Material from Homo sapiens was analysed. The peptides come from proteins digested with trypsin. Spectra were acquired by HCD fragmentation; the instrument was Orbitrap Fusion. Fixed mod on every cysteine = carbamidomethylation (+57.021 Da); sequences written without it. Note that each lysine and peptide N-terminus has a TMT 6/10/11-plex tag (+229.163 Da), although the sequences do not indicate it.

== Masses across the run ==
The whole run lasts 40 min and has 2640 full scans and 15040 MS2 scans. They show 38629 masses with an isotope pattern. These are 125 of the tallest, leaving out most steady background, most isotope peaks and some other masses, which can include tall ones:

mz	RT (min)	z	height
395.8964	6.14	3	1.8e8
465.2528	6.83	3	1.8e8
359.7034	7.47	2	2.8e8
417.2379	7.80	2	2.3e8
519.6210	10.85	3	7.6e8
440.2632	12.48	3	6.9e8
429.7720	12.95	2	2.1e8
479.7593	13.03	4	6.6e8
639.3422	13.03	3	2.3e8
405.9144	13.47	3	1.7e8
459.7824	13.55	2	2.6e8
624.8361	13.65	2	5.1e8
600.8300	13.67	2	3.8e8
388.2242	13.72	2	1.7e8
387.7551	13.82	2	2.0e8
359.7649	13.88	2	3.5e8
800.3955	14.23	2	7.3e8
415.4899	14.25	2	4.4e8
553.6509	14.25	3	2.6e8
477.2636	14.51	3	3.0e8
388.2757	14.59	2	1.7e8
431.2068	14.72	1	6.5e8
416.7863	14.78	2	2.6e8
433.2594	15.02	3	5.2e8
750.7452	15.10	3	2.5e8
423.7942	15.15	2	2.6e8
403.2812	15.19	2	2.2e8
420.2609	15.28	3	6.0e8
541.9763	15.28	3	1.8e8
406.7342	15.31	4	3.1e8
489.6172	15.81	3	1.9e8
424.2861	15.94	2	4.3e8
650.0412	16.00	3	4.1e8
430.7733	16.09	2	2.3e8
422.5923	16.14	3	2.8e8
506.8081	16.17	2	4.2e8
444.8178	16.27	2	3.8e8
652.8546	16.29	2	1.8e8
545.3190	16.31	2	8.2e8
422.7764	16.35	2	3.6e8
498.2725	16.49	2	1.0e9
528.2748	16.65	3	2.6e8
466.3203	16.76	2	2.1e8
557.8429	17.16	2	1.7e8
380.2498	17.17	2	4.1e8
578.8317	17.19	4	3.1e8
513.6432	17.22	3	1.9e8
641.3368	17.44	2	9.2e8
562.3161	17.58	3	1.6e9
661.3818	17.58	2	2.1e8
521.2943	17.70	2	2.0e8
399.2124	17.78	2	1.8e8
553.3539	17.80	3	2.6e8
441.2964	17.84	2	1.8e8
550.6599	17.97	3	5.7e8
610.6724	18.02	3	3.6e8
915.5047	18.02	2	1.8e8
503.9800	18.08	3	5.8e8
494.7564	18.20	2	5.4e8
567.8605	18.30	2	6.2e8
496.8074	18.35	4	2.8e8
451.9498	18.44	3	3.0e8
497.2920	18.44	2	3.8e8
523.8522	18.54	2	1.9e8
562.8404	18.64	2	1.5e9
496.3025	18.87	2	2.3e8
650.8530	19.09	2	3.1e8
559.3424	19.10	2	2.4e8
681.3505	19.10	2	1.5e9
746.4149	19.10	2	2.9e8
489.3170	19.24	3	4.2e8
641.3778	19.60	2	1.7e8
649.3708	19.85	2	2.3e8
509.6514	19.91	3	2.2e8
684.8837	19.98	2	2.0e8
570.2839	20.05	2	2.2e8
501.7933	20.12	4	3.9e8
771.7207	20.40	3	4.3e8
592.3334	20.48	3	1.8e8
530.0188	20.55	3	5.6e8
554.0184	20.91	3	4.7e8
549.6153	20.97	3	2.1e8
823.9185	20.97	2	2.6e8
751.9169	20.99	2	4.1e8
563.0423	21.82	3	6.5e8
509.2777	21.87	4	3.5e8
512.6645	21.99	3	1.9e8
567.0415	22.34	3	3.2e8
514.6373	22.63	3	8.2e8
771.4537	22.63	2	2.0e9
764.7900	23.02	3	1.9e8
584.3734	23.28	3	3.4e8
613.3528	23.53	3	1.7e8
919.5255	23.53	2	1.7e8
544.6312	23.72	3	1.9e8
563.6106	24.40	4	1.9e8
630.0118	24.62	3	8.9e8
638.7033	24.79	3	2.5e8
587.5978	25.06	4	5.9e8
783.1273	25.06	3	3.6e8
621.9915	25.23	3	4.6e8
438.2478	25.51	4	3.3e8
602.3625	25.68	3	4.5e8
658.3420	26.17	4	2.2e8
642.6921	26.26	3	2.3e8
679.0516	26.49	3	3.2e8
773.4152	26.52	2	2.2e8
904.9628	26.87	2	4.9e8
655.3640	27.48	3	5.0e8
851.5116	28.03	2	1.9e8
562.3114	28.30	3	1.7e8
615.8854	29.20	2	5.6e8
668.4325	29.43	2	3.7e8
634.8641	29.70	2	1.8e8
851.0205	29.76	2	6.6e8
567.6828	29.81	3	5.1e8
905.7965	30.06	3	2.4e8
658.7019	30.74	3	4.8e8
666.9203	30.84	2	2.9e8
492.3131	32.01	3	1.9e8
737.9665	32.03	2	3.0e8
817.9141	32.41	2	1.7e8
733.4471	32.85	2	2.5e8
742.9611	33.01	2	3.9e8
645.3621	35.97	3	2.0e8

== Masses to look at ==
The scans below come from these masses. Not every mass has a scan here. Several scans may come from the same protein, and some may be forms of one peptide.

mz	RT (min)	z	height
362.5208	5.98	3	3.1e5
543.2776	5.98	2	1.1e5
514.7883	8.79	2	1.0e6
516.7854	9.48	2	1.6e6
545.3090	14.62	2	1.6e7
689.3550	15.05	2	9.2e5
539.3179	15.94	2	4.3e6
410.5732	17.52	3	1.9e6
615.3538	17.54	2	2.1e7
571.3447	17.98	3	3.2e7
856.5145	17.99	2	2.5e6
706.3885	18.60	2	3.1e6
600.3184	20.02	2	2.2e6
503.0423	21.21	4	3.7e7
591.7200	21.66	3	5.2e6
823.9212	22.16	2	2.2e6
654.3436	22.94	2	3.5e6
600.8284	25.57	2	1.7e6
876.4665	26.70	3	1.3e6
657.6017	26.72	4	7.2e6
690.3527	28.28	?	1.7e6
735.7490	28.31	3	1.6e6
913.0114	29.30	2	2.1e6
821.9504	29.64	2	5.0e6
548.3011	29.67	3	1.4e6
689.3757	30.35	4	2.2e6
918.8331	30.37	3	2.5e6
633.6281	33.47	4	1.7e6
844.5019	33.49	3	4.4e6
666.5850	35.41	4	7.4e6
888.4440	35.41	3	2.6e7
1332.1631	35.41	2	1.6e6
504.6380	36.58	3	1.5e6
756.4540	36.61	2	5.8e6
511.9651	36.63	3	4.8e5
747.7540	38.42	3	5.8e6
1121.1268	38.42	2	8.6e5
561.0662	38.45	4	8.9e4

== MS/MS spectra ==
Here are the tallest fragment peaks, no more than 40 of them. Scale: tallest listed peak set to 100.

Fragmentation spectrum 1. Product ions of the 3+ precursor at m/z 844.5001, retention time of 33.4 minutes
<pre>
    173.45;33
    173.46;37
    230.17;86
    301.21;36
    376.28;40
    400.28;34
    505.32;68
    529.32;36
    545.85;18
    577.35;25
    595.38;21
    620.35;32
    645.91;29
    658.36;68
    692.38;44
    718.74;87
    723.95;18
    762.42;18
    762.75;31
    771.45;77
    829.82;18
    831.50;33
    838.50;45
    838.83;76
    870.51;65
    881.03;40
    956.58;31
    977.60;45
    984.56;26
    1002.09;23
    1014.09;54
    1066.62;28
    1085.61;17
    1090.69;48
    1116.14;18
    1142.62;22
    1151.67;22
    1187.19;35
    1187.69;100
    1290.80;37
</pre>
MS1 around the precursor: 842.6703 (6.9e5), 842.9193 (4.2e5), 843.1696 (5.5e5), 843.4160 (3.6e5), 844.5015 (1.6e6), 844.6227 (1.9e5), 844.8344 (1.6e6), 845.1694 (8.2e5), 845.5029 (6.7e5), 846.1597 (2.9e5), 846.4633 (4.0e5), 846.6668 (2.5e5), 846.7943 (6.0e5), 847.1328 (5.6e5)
Matches:
#1 AVEEIVNTGVTVIKDEK: confident, 99%
Protein: Uncharacterized protein C6orf163 (C6orf163, Q5TEZ5)
Identified fragments: 376.28 y1 +K | 505.32 y2 +E | 620.35 y3 +D | 977.60 y4 +K | 1090.69 y5 +I | 545.85 y5++ | 595.38 y6++ +V | 1290.80 y7 +T | 645.91 y7++ | 723.95 y9++ +GV | 831.50 y11++ +NT | 881.03 y12++ +V | 1002.09 y14++ +EI | 1066.62 y15++ +E | 1116.14 y16++ +V | 301.21 b1 +A | 400.28 b2 +V | 529.32 b3 +E | 658.36 b4 +E | 771.45 b5 +I | 870.51 b6 +V | 984.56 b7 +N | 1085.61 b8 +T | 1142.62 b9 +G | 956.58 b14++ | 1014.09 b15++ +D | 838.50 parent-H2O+++ | 838.83 parent-NH3+++ | 230.17 tag ion

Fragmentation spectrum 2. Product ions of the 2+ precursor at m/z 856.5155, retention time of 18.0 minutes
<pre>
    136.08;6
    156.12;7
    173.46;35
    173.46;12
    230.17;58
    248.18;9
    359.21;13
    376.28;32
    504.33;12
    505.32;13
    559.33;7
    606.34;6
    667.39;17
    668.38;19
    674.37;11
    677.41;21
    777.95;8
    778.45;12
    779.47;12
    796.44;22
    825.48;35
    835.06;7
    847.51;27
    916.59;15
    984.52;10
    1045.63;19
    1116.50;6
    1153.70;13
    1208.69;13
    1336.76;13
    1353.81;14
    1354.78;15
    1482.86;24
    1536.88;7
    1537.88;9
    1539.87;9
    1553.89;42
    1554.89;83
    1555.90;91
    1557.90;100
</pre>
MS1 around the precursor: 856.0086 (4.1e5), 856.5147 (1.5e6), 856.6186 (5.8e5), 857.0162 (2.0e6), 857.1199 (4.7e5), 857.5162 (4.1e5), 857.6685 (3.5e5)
Matches:
#1 ESLKEYQK: confident, 99%
Protein: Nuclear pore complex protein Nup155 (NUP155, O75694)
Identified fragments: 376.28 y1 +K | 504.33 y2 +Q | 667.39 y3 +Y | 796.44 y4 +E | 1153.70 y5 +K | 1353.81 y7 +SL | 677.41 y7++ | 359.21 b1 +E | 559.33 b3 +SL | 916.59 b4 +K | 1045.63 b5 +E | 1208.69 b6 +Y | 1336.76 b7 +Q | 847.51 parent-H2O++ | 136.08 imm. Y | 230.17 tag ion

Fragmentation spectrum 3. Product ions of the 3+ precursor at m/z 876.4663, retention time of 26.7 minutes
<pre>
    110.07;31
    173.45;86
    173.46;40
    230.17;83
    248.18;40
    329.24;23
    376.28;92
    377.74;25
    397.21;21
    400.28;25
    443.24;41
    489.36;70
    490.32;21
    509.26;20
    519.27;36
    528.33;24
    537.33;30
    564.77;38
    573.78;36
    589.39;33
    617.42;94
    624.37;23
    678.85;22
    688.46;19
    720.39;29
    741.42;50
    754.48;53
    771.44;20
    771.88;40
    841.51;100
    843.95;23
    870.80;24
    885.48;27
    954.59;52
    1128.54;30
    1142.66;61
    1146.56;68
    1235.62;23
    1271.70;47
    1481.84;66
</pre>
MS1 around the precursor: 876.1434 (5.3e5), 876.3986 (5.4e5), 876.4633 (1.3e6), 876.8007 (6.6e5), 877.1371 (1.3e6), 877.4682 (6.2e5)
Matches:
#1 VAHSFNCTPIEGMLSHQLK: confident, 99%
Protein: Proliferation-associated protein 2G4 (PA2G4, Q9UQ80)
Identified fragments: 376.28 y1 +K | 489.36 y2 +L | 617.42 y3 +Q | 754.48 y4 +H | 377.74 y4++ | 841.51 y5 +S | 954.59 y6 +L | 1142.66 y8 +GM | 1271.70 y9 +E | 1481.84 y11 +PI | 741.42 y11++ | 329.24 b1 +V | 400.28 b2 +A | 537.33 b3 +H | 771.44 b5 +SF | 885.48 b6 +N | 443.24 b6++ | 1146.56 b8 +CT | 573.78 b8++ | 678.85 b10++ +PI | 771.88 b12++ +EG | 1128.54 b8-H2O | 564.77 b8-H2O++ | 870.80 parent-NH3+++ | 397.21 internal-PIEG | 110.07 imm. H | 230.17 tag ion

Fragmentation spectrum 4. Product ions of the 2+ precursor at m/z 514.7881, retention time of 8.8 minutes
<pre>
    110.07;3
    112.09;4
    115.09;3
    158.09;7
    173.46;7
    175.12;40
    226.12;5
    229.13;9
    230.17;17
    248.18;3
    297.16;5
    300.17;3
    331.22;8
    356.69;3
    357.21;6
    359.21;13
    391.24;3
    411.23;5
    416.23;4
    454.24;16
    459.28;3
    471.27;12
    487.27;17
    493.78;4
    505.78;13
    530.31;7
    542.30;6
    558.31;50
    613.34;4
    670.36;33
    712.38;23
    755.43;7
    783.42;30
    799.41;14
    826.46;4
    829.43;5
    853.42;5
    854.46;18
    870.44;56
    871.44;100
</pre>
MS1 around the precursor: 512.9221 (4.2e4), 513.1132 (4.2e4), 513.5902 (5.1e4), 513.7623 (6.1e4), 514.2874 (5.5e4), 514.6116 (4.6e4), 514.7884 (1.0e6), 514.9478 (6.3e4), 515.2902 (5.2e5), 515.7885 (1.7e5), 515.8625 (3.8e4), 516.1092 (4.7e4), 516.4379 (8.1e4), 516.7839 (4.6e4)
Matches:
#1 EGAAPGAAR: confident, 99%
Protein: SHC-transforming protein 1 (SHC1, P29353)
Identified fragments: 175.12 y1 +R | 471.27 y5 | 542.30 y6 +A | 613.34 y7 +A | 670.36 y8 +G | 359.21 b1 +E | 416.23 b2 +G | 487.27 b3 +A | 558.31 b4 +A | 712.38 b6 +PG | 783.42 b7 +A | 854.46 b8 +A | 158.09 y1-NH3 | 229.13 y2-NH3 | 300.17 y3-NH3 | 454.24 y5-NH3 | 331.22 a1 | 459.28 a3 | 530.31 a4 | 755.43 a7 | 826.46 a8 | 505.78 parent-H2O++ | 226.12 internal-APG | 297.16 internal-GAAP | 112.09 imm. R-NH3 | 230.17 tag ion

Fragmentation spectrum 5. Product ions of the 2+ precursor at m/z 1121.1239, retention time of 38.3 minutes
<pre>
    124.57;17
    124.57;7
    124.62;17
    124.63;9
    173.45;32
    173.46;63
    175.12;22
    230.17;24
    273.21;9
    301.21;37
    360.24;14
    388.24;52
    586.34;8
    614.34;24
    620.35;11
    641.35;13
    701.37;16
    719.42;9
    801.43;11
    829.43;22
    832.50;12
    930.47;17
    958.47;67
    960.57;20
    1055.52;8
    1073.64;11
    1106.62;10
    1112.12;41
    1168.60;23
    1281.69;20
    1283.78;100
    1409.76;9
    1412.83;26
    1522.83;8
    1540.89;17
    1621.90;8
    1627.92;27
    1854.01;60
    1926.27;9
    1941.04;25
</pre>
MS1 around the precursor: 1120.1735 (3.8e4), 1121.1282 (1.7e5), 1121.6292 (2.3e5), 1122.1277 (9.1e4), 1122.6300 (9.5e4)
Matches:
#1 ASPESQEPLIQLVQAFVR: confident, 99%
Protein: Nucleoporin NUP188 (NUP188, Q5SRE5)
Identified fragments: 175.12 y1 +R | 620.35 y5 | 719.42 y6 +V | 832.50 y7 +L | 960.57 y8 +Q | 1073.64 y9 +I | 1283.78 y11 +PL | 1412.83 y12 +E | 1540.89 y13 +Q | 1627.92 y14 +S | 1854.01 y16 +PE | 1941.04 y17 +S | 301.21 b1 +A | 388.24 b2 +S | 614.34 b4 +PE | 701.37 b5 +S | 829.43 b6 +Q | 958.47 b7 +E | 1055.52 b8 +P | 1168.60 b9 +L | 1281.69 b10 +I | 1409.76 b11 +Q | 1522.83 b12 +L | 1621.90 b13 +V | 273.21 a1 | 360.24 a2 | 586.34 a4 | 801.43 a6 | 930.47 a7 | 1112.12 parent-H2O++ | 230.17 tag ion

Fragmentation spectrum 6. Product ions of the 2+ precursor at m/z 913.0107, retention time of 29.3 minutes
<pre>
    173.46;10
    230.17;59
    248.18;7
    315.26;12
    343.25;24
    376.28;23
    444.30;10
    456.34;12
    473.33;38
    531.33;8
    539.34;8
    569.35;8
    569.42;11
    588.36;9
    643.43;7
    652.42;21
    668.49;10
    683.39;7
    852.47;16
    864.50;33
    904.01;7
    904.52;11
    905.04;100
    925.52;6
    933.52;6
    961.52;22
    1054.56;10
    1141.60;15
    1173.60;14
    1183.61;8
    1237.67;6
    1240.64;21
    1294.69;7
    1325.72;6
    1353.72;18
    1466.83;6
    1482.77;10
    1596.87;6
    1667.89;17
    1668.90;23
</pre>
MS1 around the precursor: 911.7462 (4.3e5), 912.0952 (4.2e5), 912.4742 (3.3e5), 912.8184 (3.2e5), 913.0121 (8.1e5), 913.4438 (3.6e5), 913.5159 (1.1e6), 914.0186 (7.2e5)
Matches:
#1 ITSGPFEPDLYK: confident, 99%
Protein: Proliferation-associated protein 2G4 (PA2G4, Q9UQ80)
Identified fragments: 376.28 y1 +K | 539.34 y2 +Y | 652.42 y3 +L | 864.50 y5 +PD | 1237.67 y8 +PFE | 1294.69 y9 +G | 1482.77 y11 +TS | 343.25 b1 +I | 444.30 b2 +T | 531.33 b3 +S | 588.36 b4 +G | 961.52 b7 +PFE | 1173.60 b9 +PD | 315.26 a1 | 933.52 a7 | 904.01 parent-H2O++ | 230.17 tag ion

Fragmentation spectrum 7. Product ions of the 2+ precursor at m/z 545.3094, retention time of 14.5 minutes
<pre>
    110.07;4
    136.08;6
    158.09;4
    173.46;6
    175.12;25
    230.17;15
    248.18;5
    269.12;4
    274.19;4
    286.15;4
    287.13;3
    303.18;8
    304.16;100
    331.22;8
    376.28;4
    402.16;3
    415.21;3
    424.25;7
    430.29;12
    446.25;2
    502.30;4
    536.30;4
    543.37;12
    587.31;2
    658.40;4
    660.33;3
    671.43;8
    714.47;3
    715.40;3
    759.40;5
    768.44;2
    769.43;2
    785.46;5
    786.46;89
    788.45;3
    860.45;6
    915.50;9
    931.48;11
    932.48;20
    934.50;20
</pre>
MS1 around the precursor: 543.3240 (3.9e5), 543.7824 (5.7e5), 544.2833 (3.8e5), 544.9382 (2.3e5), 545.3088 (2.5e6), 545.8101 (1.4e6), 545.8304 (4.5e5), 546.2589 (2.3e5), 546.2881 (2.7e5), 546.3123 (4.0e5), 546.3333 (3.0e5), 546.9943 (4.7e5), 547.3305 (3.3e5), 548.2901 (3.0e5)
Matches:
#1 TVLQDER: confident, 99%
Protein: Nucleoporin NUP188 (NUP188, Q5SRE5) (or a close relative)
Identified fragments: 175.12 y1 +R | 304.16 y2 +E | 660.33 y5 +LQD | 759.40 y6 +V | 331.22 b1 +T | 430.29 b2 +V | 543.37 b3 +L | 671.43 b4 +Q | 786.46 b5 +D | 915.50 b6 +E | 158.09 y1-NH3 | 286.15 y2-H2O | 287.13 y2-NH3 | 402.16 y3-NH3 | 768.44 b5-H2O | 769.43 b5-NH3 | 536.30 parent-H2O++ | 230.17 tag ion

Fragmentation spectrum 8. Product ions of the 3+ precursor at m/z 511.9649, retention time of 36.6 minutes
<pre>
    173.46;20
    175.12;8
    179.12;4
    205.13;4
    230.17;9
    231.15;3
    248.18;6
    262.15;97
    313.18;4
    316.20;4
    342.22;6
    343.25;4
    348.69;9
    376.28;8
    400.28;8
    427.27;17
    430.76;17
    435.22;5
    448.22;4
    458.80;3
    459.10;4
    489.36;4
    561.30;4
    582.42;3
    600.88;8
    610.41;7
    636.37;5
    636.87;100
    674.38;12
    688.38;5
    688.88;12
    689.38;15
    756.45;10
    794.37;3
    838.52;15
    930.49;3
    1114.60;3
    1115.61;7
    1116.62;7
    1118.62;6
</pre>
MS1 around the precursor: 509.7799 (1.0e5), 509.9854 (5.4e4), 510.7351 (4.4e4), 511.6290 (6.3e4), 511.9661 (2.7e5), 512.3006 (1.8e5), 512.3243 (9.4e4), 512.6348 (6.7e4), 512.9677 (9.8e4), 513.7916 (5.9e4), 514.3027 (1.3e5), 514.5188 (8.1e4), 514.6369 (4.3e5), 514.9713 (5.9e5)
Matches:
#1 LGPLLDILADSR with a sodium ion in place of a proton (+21.982 Da) (unlocalised): probable, 90%
Protein: Mannosyl-oligosaccharide glucosidase (MOGS, Q13724)
Identified fragments: 175.12 y1 +R | 262.15 y2 +S | 448.22 y4 +AD | 561.30 y5 +L | 674.38 y6 +I | 343.25 b1 +L | 400.28 b2 +G | 610.41 b4 +PL | 794.37 y7-NH3 | 582.42 a4 | 435.22 internal-D[Cation:Na]ILA | 230.17 tag ion

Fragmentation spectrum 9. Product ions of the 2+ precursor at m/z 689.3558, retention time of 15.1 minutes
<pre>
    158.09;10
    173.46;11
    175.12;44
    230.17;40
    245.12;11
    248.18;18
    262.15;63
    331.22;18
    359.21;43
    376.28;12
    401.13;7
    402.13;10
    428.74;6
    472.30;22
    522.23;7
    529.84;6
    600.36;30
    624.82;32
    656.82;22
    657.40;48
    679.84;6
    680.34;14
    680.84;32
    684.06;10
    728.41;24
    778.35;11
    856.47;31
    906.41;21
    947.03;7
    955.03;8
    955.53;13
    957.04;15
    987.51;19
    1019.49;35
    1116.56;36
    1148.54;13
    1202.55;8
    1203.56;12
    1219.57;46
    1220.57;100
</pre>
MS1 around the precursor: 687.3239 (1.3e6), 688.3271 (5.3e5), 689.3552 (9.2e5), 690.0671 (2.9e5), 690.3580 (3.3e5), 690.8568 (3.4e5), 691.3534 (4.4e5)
Matches:
#1 EIQQQMESR: confident, 99%
Protein: Kinesin-like protein KIF3B (KIF3B, O15066)
Identified fragments: 175.12 y1 +R | 262.15 y2 +S | 522.23 y4 +ME | 778.35 y6 +QQ | 906.41 y7 +Q | 1019.49 y8 +I | 359.21 b1 +E | 472.30 b2 +I | 600.36 b3 +Q | 728.41 b4 +Q | 856.47 b5 +Q | 987.51 b6 +M | 1116.56 b7 +E | 158.09 y1-NH3 | 245.12 y2-NH3 | 331.22 a1 | 680.34 parent-H2O++ | 680.84 parent-NH3++ | 230.17 tag ion

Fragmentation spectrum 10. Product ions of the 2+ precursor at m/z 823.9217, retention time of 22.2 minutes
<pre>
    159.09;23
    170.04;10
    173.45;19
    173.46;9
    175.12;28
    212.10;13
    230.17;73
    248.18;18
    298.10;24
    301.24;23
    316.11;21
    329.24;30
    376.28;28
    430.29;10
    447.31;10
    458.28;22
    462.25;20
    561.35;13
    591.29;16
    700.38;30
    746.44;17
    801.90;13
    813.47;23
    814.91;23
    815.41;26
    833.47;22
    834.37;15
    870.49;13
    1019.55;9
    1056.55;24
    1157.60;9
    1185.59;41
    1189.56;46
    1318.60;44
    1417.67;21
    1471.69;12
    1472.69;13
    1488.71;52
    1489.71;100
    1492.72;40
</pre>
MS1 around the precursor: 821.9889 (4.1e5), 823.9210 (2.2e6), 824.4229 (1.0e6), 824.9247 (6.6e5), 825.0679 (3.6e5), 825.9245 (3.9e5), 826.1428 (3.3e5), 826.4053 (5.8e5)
Matches:
#1 VEGGQLGGEEWTR: confident, 99%
Protein: SHC-transforming protein 1 (SHC1, P29353)
Identified fragments: 175.12 y1 +R | 462.25 y3 +WT | 591.29 y4 +E | 834.37 y7 +GGE | 1189.56 y11 | 1318.60 y12 +E | 329.24 b1 +V | 458.28 b2 +E | 700.38 b5 +GGQ | 813.47 b6 +L | 870.49 b7 +G | 1056.55 b9 +GE | 1185.59 b10 +E | 301.24 a1 | 430.29 a2 | 1157.60 a10 | 814.91 parent-H2O++ | 815.41 parent-NH3++ | 298.10 internal-GEE-H2O | 316.11 internal-GEE | 159.09 imm. W | 230.17 tag ion

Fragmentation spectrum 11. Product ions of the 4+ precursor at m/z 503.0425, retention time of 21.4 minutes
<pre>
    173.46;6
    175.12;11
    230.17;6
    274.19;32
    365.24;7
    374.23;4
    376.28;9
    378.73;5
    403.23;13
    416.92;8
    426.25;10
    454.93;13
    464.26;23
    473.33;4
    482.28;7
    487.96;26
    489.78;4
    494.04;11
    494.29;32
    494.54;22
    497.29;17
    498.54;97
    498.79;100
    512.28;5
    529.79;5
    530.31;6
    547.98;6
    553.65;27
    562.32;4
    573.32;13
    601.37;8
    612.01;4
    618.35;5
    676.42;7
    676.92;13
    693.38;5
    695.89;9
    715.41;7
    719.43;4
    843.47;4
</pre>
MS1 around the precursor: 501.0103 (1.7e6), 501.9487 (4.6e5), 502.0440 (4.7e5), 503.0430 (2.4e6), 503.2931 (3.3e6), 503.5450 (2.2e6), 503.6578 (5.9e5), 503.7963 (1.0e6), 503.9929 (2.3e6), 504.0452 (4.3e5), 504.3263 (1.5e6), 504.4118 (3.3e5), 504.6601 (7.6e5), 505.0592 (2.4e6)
Matches: no reliable match

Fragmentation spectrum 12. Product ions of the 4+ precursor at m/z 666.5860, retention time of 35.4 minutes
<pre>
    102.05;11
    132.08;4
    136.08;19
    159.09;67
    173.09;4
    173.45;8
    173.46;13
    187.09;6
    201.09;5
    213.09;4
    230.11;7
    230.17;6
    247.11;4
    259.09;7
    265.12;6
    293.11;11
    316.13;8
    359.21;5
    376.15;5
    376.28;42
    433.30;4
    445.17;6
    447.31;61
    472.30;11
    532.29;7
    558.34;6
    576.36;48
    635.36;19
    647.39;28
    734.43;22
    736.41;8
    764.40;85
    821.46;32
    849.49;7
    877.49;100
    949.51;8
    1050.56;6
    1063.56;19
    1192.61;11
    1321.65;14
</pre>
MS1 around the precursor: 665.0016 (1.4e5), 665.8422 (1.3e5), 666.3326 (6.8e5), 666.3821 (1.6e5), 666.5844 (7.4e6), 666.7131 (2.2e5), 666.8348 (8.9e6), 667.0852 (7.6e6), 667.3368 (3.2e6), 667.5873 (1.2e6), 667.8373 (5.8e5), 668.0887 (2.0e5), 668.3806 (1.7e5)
Matches:
#1 ELYELWEEYETQSSAEAK: confident, 99%
Protein: 5'-deoxynucleotidase HDDC2 (HDDC2, Q7Z4H3)
Identified fragments: 376.28 y1 +K | 447.31 y2 +A | 576.36 y3 +E | 647.39 y4 +A | 734.43 y5 +S | 821.46 y6 +S | 949.51 y7 +Q | 1050.56 y8 +T | 359.21 b1 +E | 472.30 b2 +L | 635.36 b3 +Y | 764.40 b4 +E | 877.49 b5 +L | 1063.56 b6 +W | 1192.61 b7 +E | 1321.65 b8 +E | 558.34 y3-H2O | 736.41 a4 | 849.49 a5 | 173.09 internal-AE-CO | 201.09 internal-AE | 230.11 internal-TQ | 259.09 internal-EE | 265.12 internal-YE-CO | 293.11 internal-YE | 316.13 internal-WE | 445.17 internal-WEE | 102.05 imm. E | 136.08 imm. Y | 159.09 imm. W | 230.17 tag ion

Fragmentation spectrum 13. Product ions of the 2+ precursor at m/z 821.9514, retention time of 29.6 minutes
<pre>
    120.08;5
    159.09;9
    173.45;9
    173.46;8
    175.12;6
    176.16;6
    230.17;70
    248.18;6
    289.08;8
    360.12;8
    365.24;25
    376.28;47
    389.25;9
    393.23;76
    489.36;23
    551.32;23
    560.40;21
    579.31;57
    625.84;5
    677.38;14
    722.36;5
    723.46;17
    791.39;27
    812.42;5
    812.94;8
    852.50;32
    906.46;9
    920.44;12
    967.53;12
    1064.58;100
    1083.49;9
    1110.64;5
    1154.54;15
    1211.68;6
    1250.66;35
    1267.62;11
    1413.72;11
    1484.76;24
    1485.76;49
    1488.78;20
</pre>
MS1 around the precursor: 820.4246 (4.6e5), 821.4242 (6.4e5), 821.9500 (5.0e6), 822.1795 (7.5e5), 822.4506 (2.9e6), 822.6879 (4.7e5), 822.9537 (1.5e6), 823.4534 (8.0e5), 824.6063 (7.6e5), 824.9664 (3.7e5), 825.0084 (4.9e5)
Matches:
#1 YWPDEYALK: confident, 99%
Protein: Tyrosine-protein phosphatase non-receptor type 11 (PTPN11, Q06124)
Identified fragments: 376.28 y1 +K | 489.36 y2 +L | 560.40 y3 +A | 723.46 y4 +Y | 852.50 y5 +E | 967.53 y6 +D | 1064.58 y7 +P | 1250.66 y8 +W | 625.84 y8++ | 393.23 b1 +Y | 579.31 b2 +W | 791.39 b4 +PD | 920.44 b5 +E | 1083.49 b6 +Y | 1154.54 b7 +A | 1267.62 b8 +L | 365.24 a1 | 551.32 a2 | 812.94 parent-H2O++ | 159.09 imm. W | 230.17 tag ion

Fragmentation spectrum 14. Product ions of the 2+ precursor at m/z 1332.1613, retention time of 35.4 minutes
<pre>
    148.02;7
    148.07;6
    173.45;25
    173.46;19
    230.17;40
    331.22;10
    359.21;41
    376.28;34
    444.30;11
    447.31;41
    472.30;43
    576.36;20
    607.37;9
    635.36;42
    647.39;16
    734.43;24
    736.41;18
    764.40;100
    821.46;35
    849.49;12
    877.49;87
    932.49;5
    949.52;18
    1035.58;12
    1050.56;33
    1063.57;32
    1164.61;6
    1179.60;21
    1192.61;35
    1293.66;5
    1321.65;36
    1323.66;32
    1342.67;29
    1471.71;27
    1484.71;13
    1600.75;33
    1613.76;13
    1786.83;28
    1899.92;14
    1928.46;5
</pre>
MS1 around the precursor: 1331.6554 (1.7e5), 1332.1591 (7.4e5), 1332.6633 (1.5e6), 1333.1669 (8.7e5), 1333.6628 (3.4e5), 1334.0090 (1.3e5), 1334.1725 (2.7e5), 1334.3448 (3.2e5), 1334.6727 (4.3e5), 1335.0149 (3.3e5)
Same neutral mass as scan 12, at another charge and at about the same time. The peaks in common include that scan's y1, y2, y3, y4, y5, y6, y7 and y8.
Matches:
#1 ELYELWEEYETQSSAEAK: confident, 99%
Protein: 5'-deoxynucleotidase HDDC2 (HDDC2, Q7Z4H3)
Identified fragments: 376.28 y1 +K | 447.31 y2 +A | 576.36 y3 +E | 647.39 y4 +A | 734.43 y5 +S | 821.46 y6 +S | 949.52 y7 +Q | 1050.56 y8 +T | 1179.60 y9 +E | 1342.67 y10 +Y | 1471.71 y11 +E | 1600.75 y12 +E | 1786.83 y13 +W | 1899.92 y14 +L | 359.21 b1 +E | 472.30 b2 +L | 635.36 b3 +Y | 764.40 b4 +E | 877.49 b5 +L | 1063.57 b6 +W | 1192.61 b7 +E | 1321.65 b8 +E | 1484.71 b9 +Y | 1613.76 b10 +E | 932.49 y7-NH3 | 331.22 a1 | 444.30 a2 | 607.37 a3 | 736.41 a4 | 849.49 a5 | 1035.58 a6 | 1164.61 a7 | 1293.66 a8 | 1323.66 parent-NH3++ | 230.17 tag ion

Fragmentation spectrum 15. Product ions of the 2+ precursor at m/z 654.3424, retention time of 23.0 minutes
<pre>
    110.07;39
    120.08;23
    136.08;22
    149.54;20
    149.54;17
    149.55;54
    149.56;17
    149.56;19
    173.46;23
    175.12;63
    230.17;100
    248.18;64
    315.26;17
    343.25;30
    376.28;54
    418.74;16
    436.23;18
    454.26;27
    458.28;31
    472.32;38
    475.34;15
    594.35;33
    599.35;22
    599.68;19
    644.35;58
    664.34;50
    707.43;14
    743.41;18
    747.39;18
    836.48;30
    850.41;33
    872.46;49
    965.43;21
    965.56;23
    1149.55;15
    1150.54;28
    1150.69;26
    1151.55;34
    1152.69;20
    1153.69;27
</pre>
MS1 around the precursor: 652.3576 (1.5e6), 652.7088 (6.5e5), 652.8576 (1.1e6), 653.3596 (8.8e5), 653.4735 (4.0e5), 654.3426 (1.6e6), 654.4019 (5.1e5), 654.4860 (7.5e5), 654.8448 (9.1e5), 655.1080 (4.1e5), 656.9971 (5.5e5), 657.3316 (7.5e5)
Matches:
#1 LDADVEFNR: confident, 99%
Protein: Lamin tail domain-containing protein 1 (LMNTD1, Q8N9Z9)
Identified fragments: 175.12 y1 +R | 436.23 y3 +FN | 664.34 y5 +VE | 850.41 y7 +AD | 965.43 y8 +D | 343.25 b1 +L | 458.28 b2 +D | 644.35 b4 +AD | 743.41 b5 +V | 872.46 b6 +E | 315.26 a1 | 120.08 imm. F | 230.17 tag ion

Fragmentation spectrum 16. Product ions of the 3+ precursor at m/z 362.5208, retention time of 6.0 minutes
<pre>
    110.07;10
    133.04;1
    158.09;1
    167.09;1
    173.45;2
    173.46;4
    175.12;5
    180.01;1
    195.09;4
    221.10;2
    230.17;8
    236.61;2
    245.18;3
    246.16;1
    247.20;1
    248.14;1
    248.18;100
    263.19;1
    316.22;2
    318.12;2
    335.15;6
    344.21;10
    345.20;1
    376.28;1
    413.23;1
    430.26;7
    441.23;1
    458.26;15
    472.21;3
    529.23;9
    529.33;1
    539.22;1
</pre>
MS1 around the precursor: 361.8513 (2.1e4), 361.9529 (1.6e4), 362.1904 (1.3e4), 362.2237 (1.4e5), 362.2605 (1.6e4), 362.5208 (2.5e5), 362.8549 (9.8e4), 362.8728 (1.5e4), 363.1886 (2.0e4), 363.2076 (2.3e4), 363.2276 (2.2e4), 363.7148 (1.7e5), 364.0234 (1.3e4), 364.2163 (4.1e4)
Matches:
#1 NNVGHCR: confident, 99%
Protein: Beta-defensin 125 (DEFB125, Q8N687)
Identified fragments: 175.12 y1 +R | 335.15 y2 +C | 472.21 y3 +H | 236.61 y3++ | 529.23 y4 +G | 344.21 b1 +N | 458.26 b2 +N | 158.09 y1-NH3 | 318.12 y2-NH3 | 441.23 b2-NH3 | 316.22 a1 | 430.26 a2 | 529.33 a3 | 110.07 imm. H | 133.04 imm. C(cam) | 230.17 tag ion

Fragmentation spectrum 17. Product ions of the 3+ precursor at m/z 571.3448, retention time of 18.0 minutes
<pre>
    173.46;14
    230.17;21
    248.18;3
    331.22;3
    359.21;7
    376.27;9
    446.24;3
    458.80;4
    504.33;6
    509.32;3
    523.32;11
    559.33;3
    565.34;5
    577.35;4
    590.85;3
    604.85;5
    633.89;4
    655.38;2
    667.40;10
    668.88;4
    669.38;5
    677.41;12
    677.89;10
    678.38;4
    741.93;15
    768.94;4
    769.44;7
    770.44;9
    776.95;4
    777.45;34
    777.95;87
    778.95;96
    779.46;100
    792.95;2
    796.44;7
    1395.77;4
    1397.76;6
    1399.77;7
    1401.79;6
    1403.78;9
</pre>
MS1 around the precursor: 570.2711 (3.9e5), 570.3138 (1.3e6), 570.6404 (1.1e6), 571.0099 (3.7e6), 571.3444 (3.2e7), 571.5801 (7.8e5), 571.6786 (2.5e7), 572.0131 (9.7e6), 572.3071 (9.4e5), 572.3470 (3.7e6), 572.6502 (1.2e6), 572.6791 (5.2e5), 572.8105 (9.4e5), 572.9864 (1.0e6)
The same neutral mass as scan 2, at another charge and at about the same time. The peaks in common include that scan's b1, b3, y1, y2, y3, y4 and y7++.
Matches:
#1 ESLKEYQK: confident, 99%
Protein: Nuclear pore complex protein Nup155 (NUP155, O75694)
Identified fragments: 376.27 y1 +K | 504.33 y2 +Q | 667.40 y3 +Y | 796.44 y4 +E | 577.35 y5++ +K | 633.89 y6++ +L | 677.41 y7++ +S | 359.21 b1 +E | 446.24 b2 +S | 559.33 b3 +L | 458.80 b4++ +K | 523.32 b5++ +E | 604.85 b6++ +Y | 668.88 b7++ +Q | 331.22 a1 | 565.34 parent-H2O+++ | 230.17 tag ion | 669.38 b7++ isotope

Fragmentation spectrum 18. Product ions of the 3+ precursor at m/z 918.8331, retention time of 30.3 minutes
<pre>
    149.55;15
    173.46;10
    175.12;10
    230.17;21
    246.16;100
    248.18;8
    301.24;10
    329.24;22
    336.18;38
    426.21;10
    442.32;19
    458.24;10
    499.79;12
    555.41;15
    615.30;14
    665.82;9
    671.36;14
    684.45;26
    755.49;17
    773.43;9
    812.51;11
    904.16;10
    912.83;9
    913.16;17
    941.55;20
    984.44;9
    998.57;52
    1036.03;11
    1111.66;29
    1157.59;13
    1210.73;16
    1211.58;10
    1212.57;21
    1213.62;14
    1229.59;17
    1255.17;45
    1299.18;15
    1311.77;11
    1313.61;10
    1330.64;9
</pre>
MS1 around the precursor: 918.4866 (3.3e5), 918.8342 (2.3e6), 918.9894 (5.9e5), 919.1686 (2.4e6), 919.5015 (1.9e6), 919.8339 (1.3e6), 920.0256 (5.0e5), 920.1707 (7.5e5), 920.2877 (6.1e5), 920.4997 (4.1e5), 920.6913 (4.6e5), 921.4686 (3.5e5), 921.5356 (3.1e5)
Matches:
#1 VLLEAGEGLVTITPTTGSDGRPDAR: confident, 99%
Protein: Dipeptidyl peptidase 3 (DPP3, Q9NY33)
Identified fragments: 175.12 y1 +R | 246.16 y2 +A | 458.24 y4 +PD | 671.36 y6 +GR | 336.18 y6++ | 1229.59 y12 | 615.30 y12++ | 1330.64 y13 +T | 665.82 y13++ | 1036.03 y21++ | 1213.62 y24++ +LLE | 329.24 b1 +V | 442.32 b2 +L | 555.41 b3 +L | 684.45 b4 +E | 755.49 b5 +A | 812.51 b6 +G | 941.55 b7 +E | 998.57 b8 +G | 1111.66 b9 +L | 1210.73 b10 +V | 1311.77 b11 +T | 1255.17 b23++ | 1211.58 y12-H2O | 1212.57 y12-NH3 | 1313.61 y13-NH3 | 301.24 a1 | 912.83 parent-H2O+++ | 913.16 parent-NH3+++ | 426.21 internal-DGRP | 230.17 tag ion

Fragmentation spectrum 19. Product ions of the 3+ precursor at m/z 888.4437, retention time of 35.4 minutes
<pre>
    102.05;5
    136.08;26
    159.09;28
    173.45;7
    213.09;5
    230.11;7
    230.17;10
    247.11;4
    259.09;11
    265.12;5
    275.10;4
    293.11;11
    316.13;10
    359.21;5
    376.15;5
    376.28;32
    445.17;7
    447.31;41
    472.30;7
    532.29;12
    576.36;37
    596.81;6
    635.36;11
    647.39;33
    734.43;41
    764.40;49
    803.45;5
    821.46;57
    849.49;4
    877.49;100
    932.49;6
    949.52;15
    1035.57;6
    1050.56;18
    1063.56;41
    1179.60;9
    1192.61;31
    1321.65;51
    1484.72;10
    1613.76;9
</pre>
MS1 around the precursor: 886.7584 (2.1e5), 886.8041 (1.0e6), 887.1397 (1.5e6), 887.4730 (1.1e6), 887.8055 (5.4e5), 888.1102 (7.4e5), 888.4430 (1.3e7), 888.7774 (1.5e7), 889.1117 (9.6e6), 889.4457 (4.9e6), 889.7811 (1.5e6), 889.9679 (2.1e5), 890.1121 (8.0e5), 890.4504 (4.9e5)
Same neutral mass as scan 14, in a different charge state and at about the same time. Shared peaks include that scan's y2, y3, y4, y5, y6, y7, y8 and y9.
Matches:
#1 ELYELWEEYETQSSAEAK: confident, 99%
Protein: 5'-deoxynucleotidase HDDC2 (HDDC2, Q7Z4H3)
Identified fragments: 376.28 y1 +K | 447.31 y2 +A | 576.36 y3 +E | 647.39 y4 +A | 734.43 y5 +S | 821.46 y6 +S | 949.52 y7 +Q | 1050.56 y8 +T | 1179.60 y9 +E | 359.21 b1 +E | 472.30 b2 +L | 635.36 b3 +Y | 764.40 b4 +E | 877.49 b5 +L | 1063.56 b6 +W | 1192.61 b7 +E | 1321.65 b8 +E | 1484.72 b9 +Y | 1613.76 b10 +E | 803.45 y6-H2O | 932.49 y7-NH3 | 849.49 a5 | 1035.57 a6 | 230.11 internal-TQ | 259.09 internal-EE | 265.12 internal-YE-CO | 275.10 internal-YE-H2O | 293.11 internal-YE | 316.13 internal-WE | 445.17 internal-WEE | 102.05 imm. E | 136.08 imm. Y | 159.09 imm. W | 230.17 tag ion

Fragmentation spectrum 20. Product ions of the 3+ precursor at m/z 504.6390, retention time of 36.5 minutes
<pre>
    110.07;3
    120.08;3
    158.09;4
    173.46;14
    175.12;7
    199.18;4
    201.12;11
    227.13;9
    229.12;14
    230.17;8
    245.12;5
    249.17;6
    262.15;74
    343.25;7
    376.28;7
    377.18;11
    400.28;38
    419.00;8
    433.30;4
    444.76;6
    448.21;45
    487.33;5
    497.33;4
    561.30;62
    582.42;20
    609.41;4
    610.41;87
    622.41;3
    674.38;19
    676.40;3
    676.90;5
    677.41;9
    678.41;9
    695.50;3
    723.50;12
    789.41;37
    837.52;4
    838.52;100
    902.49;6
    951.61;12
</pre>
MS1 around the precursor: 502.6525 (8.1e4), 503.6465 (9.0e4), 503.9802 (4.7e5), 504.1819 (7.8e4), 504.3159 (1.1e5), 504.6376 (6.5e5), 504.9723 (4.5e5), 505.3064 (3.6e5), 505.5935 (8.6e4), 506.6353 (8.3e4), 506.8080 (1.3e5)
Relative to scan 8, the neutral mass is about 21.98 Da lighter. The peaks in common include that scan's b1, b2, b4, y1, y2, y4, y5 and y6.
Matches:
#1 LGPLLDILADSR: confident, 99%
Protein: Mannosyl-oligosaccharide glucosidase (MOGS, Q13724)
Identified fragments: 175.12 y1 +R | 262.15 y2 +S | 377.18 y3 +D | 448.21 y4 +A | 561.30 y5 +L | 674.38 y6 +I | 789.41 y7 +D | 902.49 y8 +L | 343.25 b1 +L | 400.28 b2 +G | 497.33 b3 +P | 610.41 b4 +L | 723.50 b5 +L | 838.52 b6 +D | 951.61 b7 +I | 158.09 y1-NH3 | 245.12 y2-NH3 | 582.42 a4 | 695.50 a5 | 201.12 internal-LD-CO | 229.12 internal-LD | 230.17 tag ion

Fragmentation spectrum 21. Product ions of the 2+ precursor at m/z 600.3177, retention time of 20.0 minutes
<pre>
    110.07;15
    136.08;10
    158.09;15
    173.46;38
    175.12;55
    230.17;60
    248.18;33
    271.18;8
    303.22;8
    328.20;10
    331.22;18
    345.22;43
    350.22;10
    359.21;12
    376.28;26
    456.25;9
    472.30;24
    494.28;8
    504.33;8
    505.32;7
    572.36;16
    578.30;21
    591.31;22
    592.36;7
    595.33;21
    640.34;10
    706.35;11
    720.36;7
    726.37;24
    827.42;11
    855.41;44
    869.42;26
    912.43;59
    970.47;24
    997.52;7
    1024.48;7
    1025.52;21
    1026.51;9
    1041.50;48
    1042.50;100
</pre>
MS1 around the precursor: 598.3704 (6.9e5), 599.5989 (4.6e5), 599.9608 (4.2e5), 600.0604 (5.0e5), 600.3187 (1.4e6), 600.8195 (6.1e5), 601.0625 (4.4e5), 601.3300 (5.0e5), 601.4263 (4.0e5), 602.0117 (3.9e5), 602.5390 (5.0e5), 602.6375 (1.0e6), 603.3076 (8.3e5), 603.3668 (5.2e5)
Matches:
#1 TYTMEGIR: confident, 99%
Protein: Kinesin-like protein KIF3B (KIF3B, O15066)
Identified fragments: 175.12 y1 +R | 345.22 y3 +GI | 706.35 y6 +TME | 869.42 y7 +Y | 331.22 b1 +T | 494.28 b2 +Y | 595.33 b3 +T | 726.37 b4 +M | 855.41 b5 +E | 912.43 b6 +G | 1025.52 b7 +I | 158.09 y1-NH3 | 271.18 y2-NH3 | 328.20 y3-NH3 | 456.25 y4-H2O | 303.22 a1 | 827.42 a5 | 591.31 parent-H2O++ | 136.08 imm. Y | 230.17 tag ion

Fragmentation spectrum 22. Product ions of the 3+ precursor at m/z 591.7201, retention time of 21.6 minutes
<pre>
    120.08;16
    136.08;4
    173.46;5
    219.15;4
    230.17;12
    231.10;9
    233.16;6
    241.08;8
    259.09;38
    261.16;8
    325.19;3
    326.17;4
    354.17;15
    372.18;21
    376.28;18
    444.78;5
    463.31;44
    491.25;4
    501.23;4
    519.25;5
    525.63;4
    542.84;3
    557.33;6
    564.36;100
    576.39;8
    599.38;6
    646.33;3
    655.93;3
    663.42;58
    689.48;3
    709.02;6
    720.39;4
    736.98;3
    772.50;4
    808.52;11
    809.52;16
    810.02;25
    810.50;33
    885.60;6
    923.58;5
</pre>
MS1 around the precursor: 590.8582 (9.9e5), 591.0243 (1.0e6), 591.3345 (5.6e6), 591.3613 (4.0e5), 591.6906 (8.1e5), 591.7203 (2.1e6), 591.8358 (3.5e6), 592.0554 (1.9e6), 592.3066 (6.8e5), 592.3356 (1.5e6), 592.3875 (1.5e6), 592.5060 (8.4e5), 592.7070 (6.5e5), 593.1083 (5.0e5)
Matches: no reliable match

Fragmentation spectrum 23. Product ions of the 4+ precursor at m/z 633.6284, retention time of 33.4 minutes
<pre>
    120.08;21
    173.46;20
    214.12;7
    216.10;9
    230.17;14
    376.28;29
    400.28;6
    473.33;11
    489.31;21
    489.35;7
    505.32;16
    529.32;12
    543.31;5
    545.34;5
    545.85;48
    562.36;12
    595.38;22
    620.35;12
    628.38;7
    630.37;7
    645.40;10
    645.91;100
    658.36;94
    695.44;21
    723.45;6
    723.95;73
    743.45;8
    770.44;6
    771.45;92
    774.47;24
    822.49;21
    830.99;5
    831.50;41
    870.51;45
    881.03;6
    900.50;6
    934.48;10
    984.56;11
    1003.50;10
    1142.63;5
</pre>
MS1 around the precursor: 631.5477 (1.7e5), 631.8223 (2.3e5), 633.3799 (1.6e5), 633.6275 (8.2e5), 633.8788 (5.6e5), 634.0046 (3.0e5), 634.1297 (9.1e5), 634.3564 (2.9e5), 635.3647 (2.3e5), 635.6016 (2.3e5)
Same neutral mass as scan 1, in a different charge state and at about the same time. The peaks in common include that scan's y2, y3, y5++, y6++, y7++, y9++, y11++ and y12++.
Matches:
#1 AVEEIVNTGVTVIKDEK: confident, 99%
Protein: Uncharacterized protein C6orf163 (C6orf163, Q5TEZ5)
Identified fragments: 376.28 y1 +K | 505.32 y2 +E | 620.35 y3 +D | 489.31 y4++ +K | 545.85 y5++ +I | 595.38 y6++ +V | 645.91 y7++ +T | 695.44 y8++ +V | 723.95 y9++ +G | 774.47 y10++ +T | 831.50 y11++ +N | 881.03 y12++ +V | 400.28 b2 +AV | 529.32 b3 +E | 658.36 b4 +E | 771.45 b5 +I | 870.51 b6 +V | 984.56 b7 +N | 1142.63 b9 +TG | 822.49 y11-H2O++ | 630.37 a4 | 743.45 a5 | 214.12 internal-VN | 216.10 internal-NT | 230.17 tag ion

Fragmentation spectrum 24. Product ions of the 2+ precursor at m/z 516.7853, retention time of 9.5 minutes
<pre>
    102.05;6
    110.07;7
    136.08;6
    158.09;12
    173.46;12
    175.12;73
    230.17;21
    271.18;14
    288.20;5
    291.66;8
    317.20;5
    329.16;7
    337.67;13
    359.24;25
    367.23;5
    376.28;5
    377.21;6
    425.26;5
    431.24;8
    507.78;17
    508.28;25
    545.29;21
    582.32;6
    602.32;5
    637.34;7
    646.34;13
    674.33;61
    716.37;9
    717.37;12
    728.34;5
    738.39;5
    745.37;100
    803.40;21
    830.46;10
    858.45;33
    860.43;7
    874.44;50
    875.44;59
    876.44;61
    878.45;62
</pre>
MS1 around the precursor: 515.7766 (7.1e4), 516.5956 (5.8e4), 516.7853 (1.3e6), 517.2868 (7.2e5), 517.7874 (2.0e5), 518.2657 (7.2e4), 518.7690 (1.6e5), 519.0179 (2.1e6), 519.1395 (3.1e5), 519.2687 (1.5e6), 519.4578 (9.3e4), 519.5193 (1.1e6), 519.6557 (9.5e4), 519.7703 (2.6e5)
Matches:
#1 SNNEAIR: confident, 99%
Protein: Maestro heat-like repeat-containing protein family member 2B (MROH2B, Q7Z745)
Identified fragments: 175.12 y1 +R | 288.20 y2 +I | 359.24 y3 +A | 602.32 y5 +NE | 716.37 y6 +N | 317.20 b1 +S | 431.24 b2 +N | 545.29 b3 +N | 674.33 b4 +E | 745.37 b5 +A | 858.45 b6 +I | 158.09 y1-NH3 | 271.18 y2-NH3 | 728.34 b5-NH3 | 646.34 a4 | 717.37 a5 | 830.46 a6 | 507.78 parent-H2O++ | 508.28 parent-NH3++ | 102.05 imm. E | 230.17 tag ion

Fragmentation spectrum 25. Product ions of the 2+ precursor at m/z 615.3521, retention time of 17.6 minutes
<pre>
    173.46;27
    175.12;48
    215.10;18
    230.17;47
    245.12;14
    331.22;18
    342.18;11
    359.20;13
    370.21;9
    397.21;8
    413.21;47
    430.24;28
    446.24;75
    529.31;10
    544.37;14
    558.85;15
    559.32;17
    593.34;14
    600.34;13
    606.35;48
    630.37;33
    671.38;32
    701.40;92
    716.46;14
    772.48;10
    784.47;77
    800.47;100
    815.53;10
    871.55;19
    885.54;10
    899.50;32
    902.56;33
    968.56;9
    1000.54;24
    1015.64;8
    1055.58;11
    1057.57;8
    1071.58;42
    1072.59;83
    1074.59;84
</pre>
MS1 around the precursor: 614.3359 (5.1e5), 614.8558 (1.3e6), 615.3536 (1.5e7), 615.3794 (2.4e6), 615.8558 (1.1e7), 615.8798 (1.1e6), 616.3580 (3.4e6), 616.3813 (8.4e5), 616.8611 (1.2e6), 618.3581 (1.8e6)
Matches:
#1 TDLAAVPASR: probable, 90%
Protein: Isovaleryl-CoA dehydrogenase, mitochondrial (IVD, P26440)
Identified fragments: 175.12 y1 +R | 430.24 y4 +PAS | 529.31 y5 +V | 600.34 y6 +A | 671.38 y7 +A | 784.47 y8 +L | 899.50 y9 +D | 331.22 b1 +T | 446.24 b2 +D | 559.32 b3 +L | 630.37 b4 +A | 701.40 b5 +A | 800.47 b6 +V | 968.56 b8 +PA | 245.12 y2-NH3 | 413.21 y4-NH3 | 772.48 a6 | 606.35 parent-H2O++ | 230.17 tag ion

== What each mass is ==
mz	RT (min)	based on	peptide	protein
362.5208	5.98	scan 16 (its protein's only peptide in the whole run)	NNVGHCR	DEFB125 (rests on one peptide)
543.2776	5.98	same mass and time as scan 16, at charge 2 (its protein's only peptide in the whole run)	NNVGHCR	DEFB125 (rests on one peptide)
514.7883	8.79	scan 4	EGAAPGAAR	SHC1
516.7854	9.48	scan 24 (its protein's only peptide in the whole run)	SNNEAIR	MROH2B (rests on one peptide)
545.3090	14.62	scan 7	TVLQDER	NUP188 (or a close relative)
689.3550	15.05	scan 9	EIQQQMESR	KIF3B
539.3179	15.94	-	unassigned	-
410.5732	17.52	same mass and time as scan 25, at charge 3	TDLAAVPASR	IVD
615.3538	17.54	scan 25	TDLAAVPASR	IVD
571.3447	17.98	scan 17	ESLKEYQK	NUP155
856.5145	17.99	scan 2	ESLKEYQK	NUP155
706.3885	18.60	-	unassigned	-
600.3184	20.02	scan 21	TYTMEGIR	KIF3B
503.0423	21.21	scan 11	unassigned	-
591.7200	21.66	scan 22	unassigned	-
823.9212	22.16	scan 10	VEGGQLGGEEWTR	SHC1
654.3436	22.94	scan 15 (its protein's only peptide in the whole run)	LDADVEFNR	LMNTD1 (rests on one peptide)
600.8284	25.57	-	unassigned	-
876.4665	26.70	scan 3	VAHSFNCTPIEGMLSHQLK	PA2G4
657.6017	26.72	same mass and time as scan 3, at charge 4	VAHSFNCTPIEGMLSHQLK	PA2G4
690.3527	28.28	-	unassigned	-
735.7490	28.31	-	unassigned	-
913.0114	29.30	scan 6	ITSGPFEPDLYK	PA2G4
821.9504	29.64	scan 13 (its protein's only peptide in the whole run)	YWPDEYALK	PTPN11 (rests on one peptide)
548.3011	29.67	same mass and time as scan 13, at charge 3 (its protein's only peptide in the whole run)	YWPDEYALK	PTPN11 (rests on one peptide)
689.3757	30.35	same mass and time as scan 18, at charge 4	VLLEAGEGLVTITPTTGSDGRPDAR	DPP3
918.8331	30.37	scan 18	VLLEAGEGLVTITPTTGSDGRPDAR	DPP3
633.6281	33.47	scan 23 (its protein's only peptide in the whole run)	AVEEIVNTGVTVIKDEK	C6orf163 (rests on one peptide)
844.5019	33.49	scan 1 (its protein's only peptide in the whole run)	AVEEIVNTGVTVIKDEK	C6orf163 (rests on one peptide)
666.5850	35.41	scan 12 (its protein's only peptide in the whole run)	ELYELWEEYETQSSAEAK	HDDC2 (rests on one peptide)
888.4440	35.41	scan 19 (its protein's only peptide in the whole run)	ELYELWEEYETQSSAEAK	HDDC2 (rests on one peptide)
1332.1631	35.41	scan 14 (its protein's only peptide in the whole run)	ELYELWEEYETQSSAEAK	HDDC2 (rests on one peptide)
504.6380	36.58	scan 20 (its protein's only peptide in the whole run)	LGPLLDILADSR	MOGS (rests on one peptide)
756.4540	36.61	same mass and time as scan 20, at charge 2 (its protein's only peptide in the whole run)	LGPLLDILADSR	MOGS (rests on one peptide)
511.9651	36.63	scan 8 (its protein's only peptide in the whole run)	LGPLLDILADSR with a sodium ion in place of a proton (+21.982 Da); the site is not settled	MOGS (rests on one peptide)
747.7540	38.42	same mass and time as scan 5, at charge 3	ASPESQEPLIQLVQAFVR	NUP188
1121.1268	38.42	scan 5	ASPESQEPLIQLVQAFVR	NUP188
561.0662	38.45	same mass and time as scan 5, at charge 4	ASPESQEPLIQLVQAFVR	NUP188

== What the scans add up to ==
- Scans 3 and 6: 2 peptides of Proliferation-associated protein 2G4 (PA2G4, Q9UQ80). These scans cover residues 173-191 and 333-344 of its 394 residues.
- Scans 4 and 10: 2 peptides of SHC-transforming protein 1 (SHC1, P29353). These scans cover residues 124-136 and 370-378 of its 583 residues.
- Scans 5 and 7: 2 peptides of Nucleoporin NUP188 (NUP188, Q5SRE5). These scans cover residues 110-116 and 1728-1745 of its 1749 residues. 1 of the peptides could also come from a close relative.
- Scans 9 and 21: 2 peptides of Kinesin-like protein KIF3B (KIF3B, O15066). These scans cover residues 103-110 and 508-516 of its 747 residues.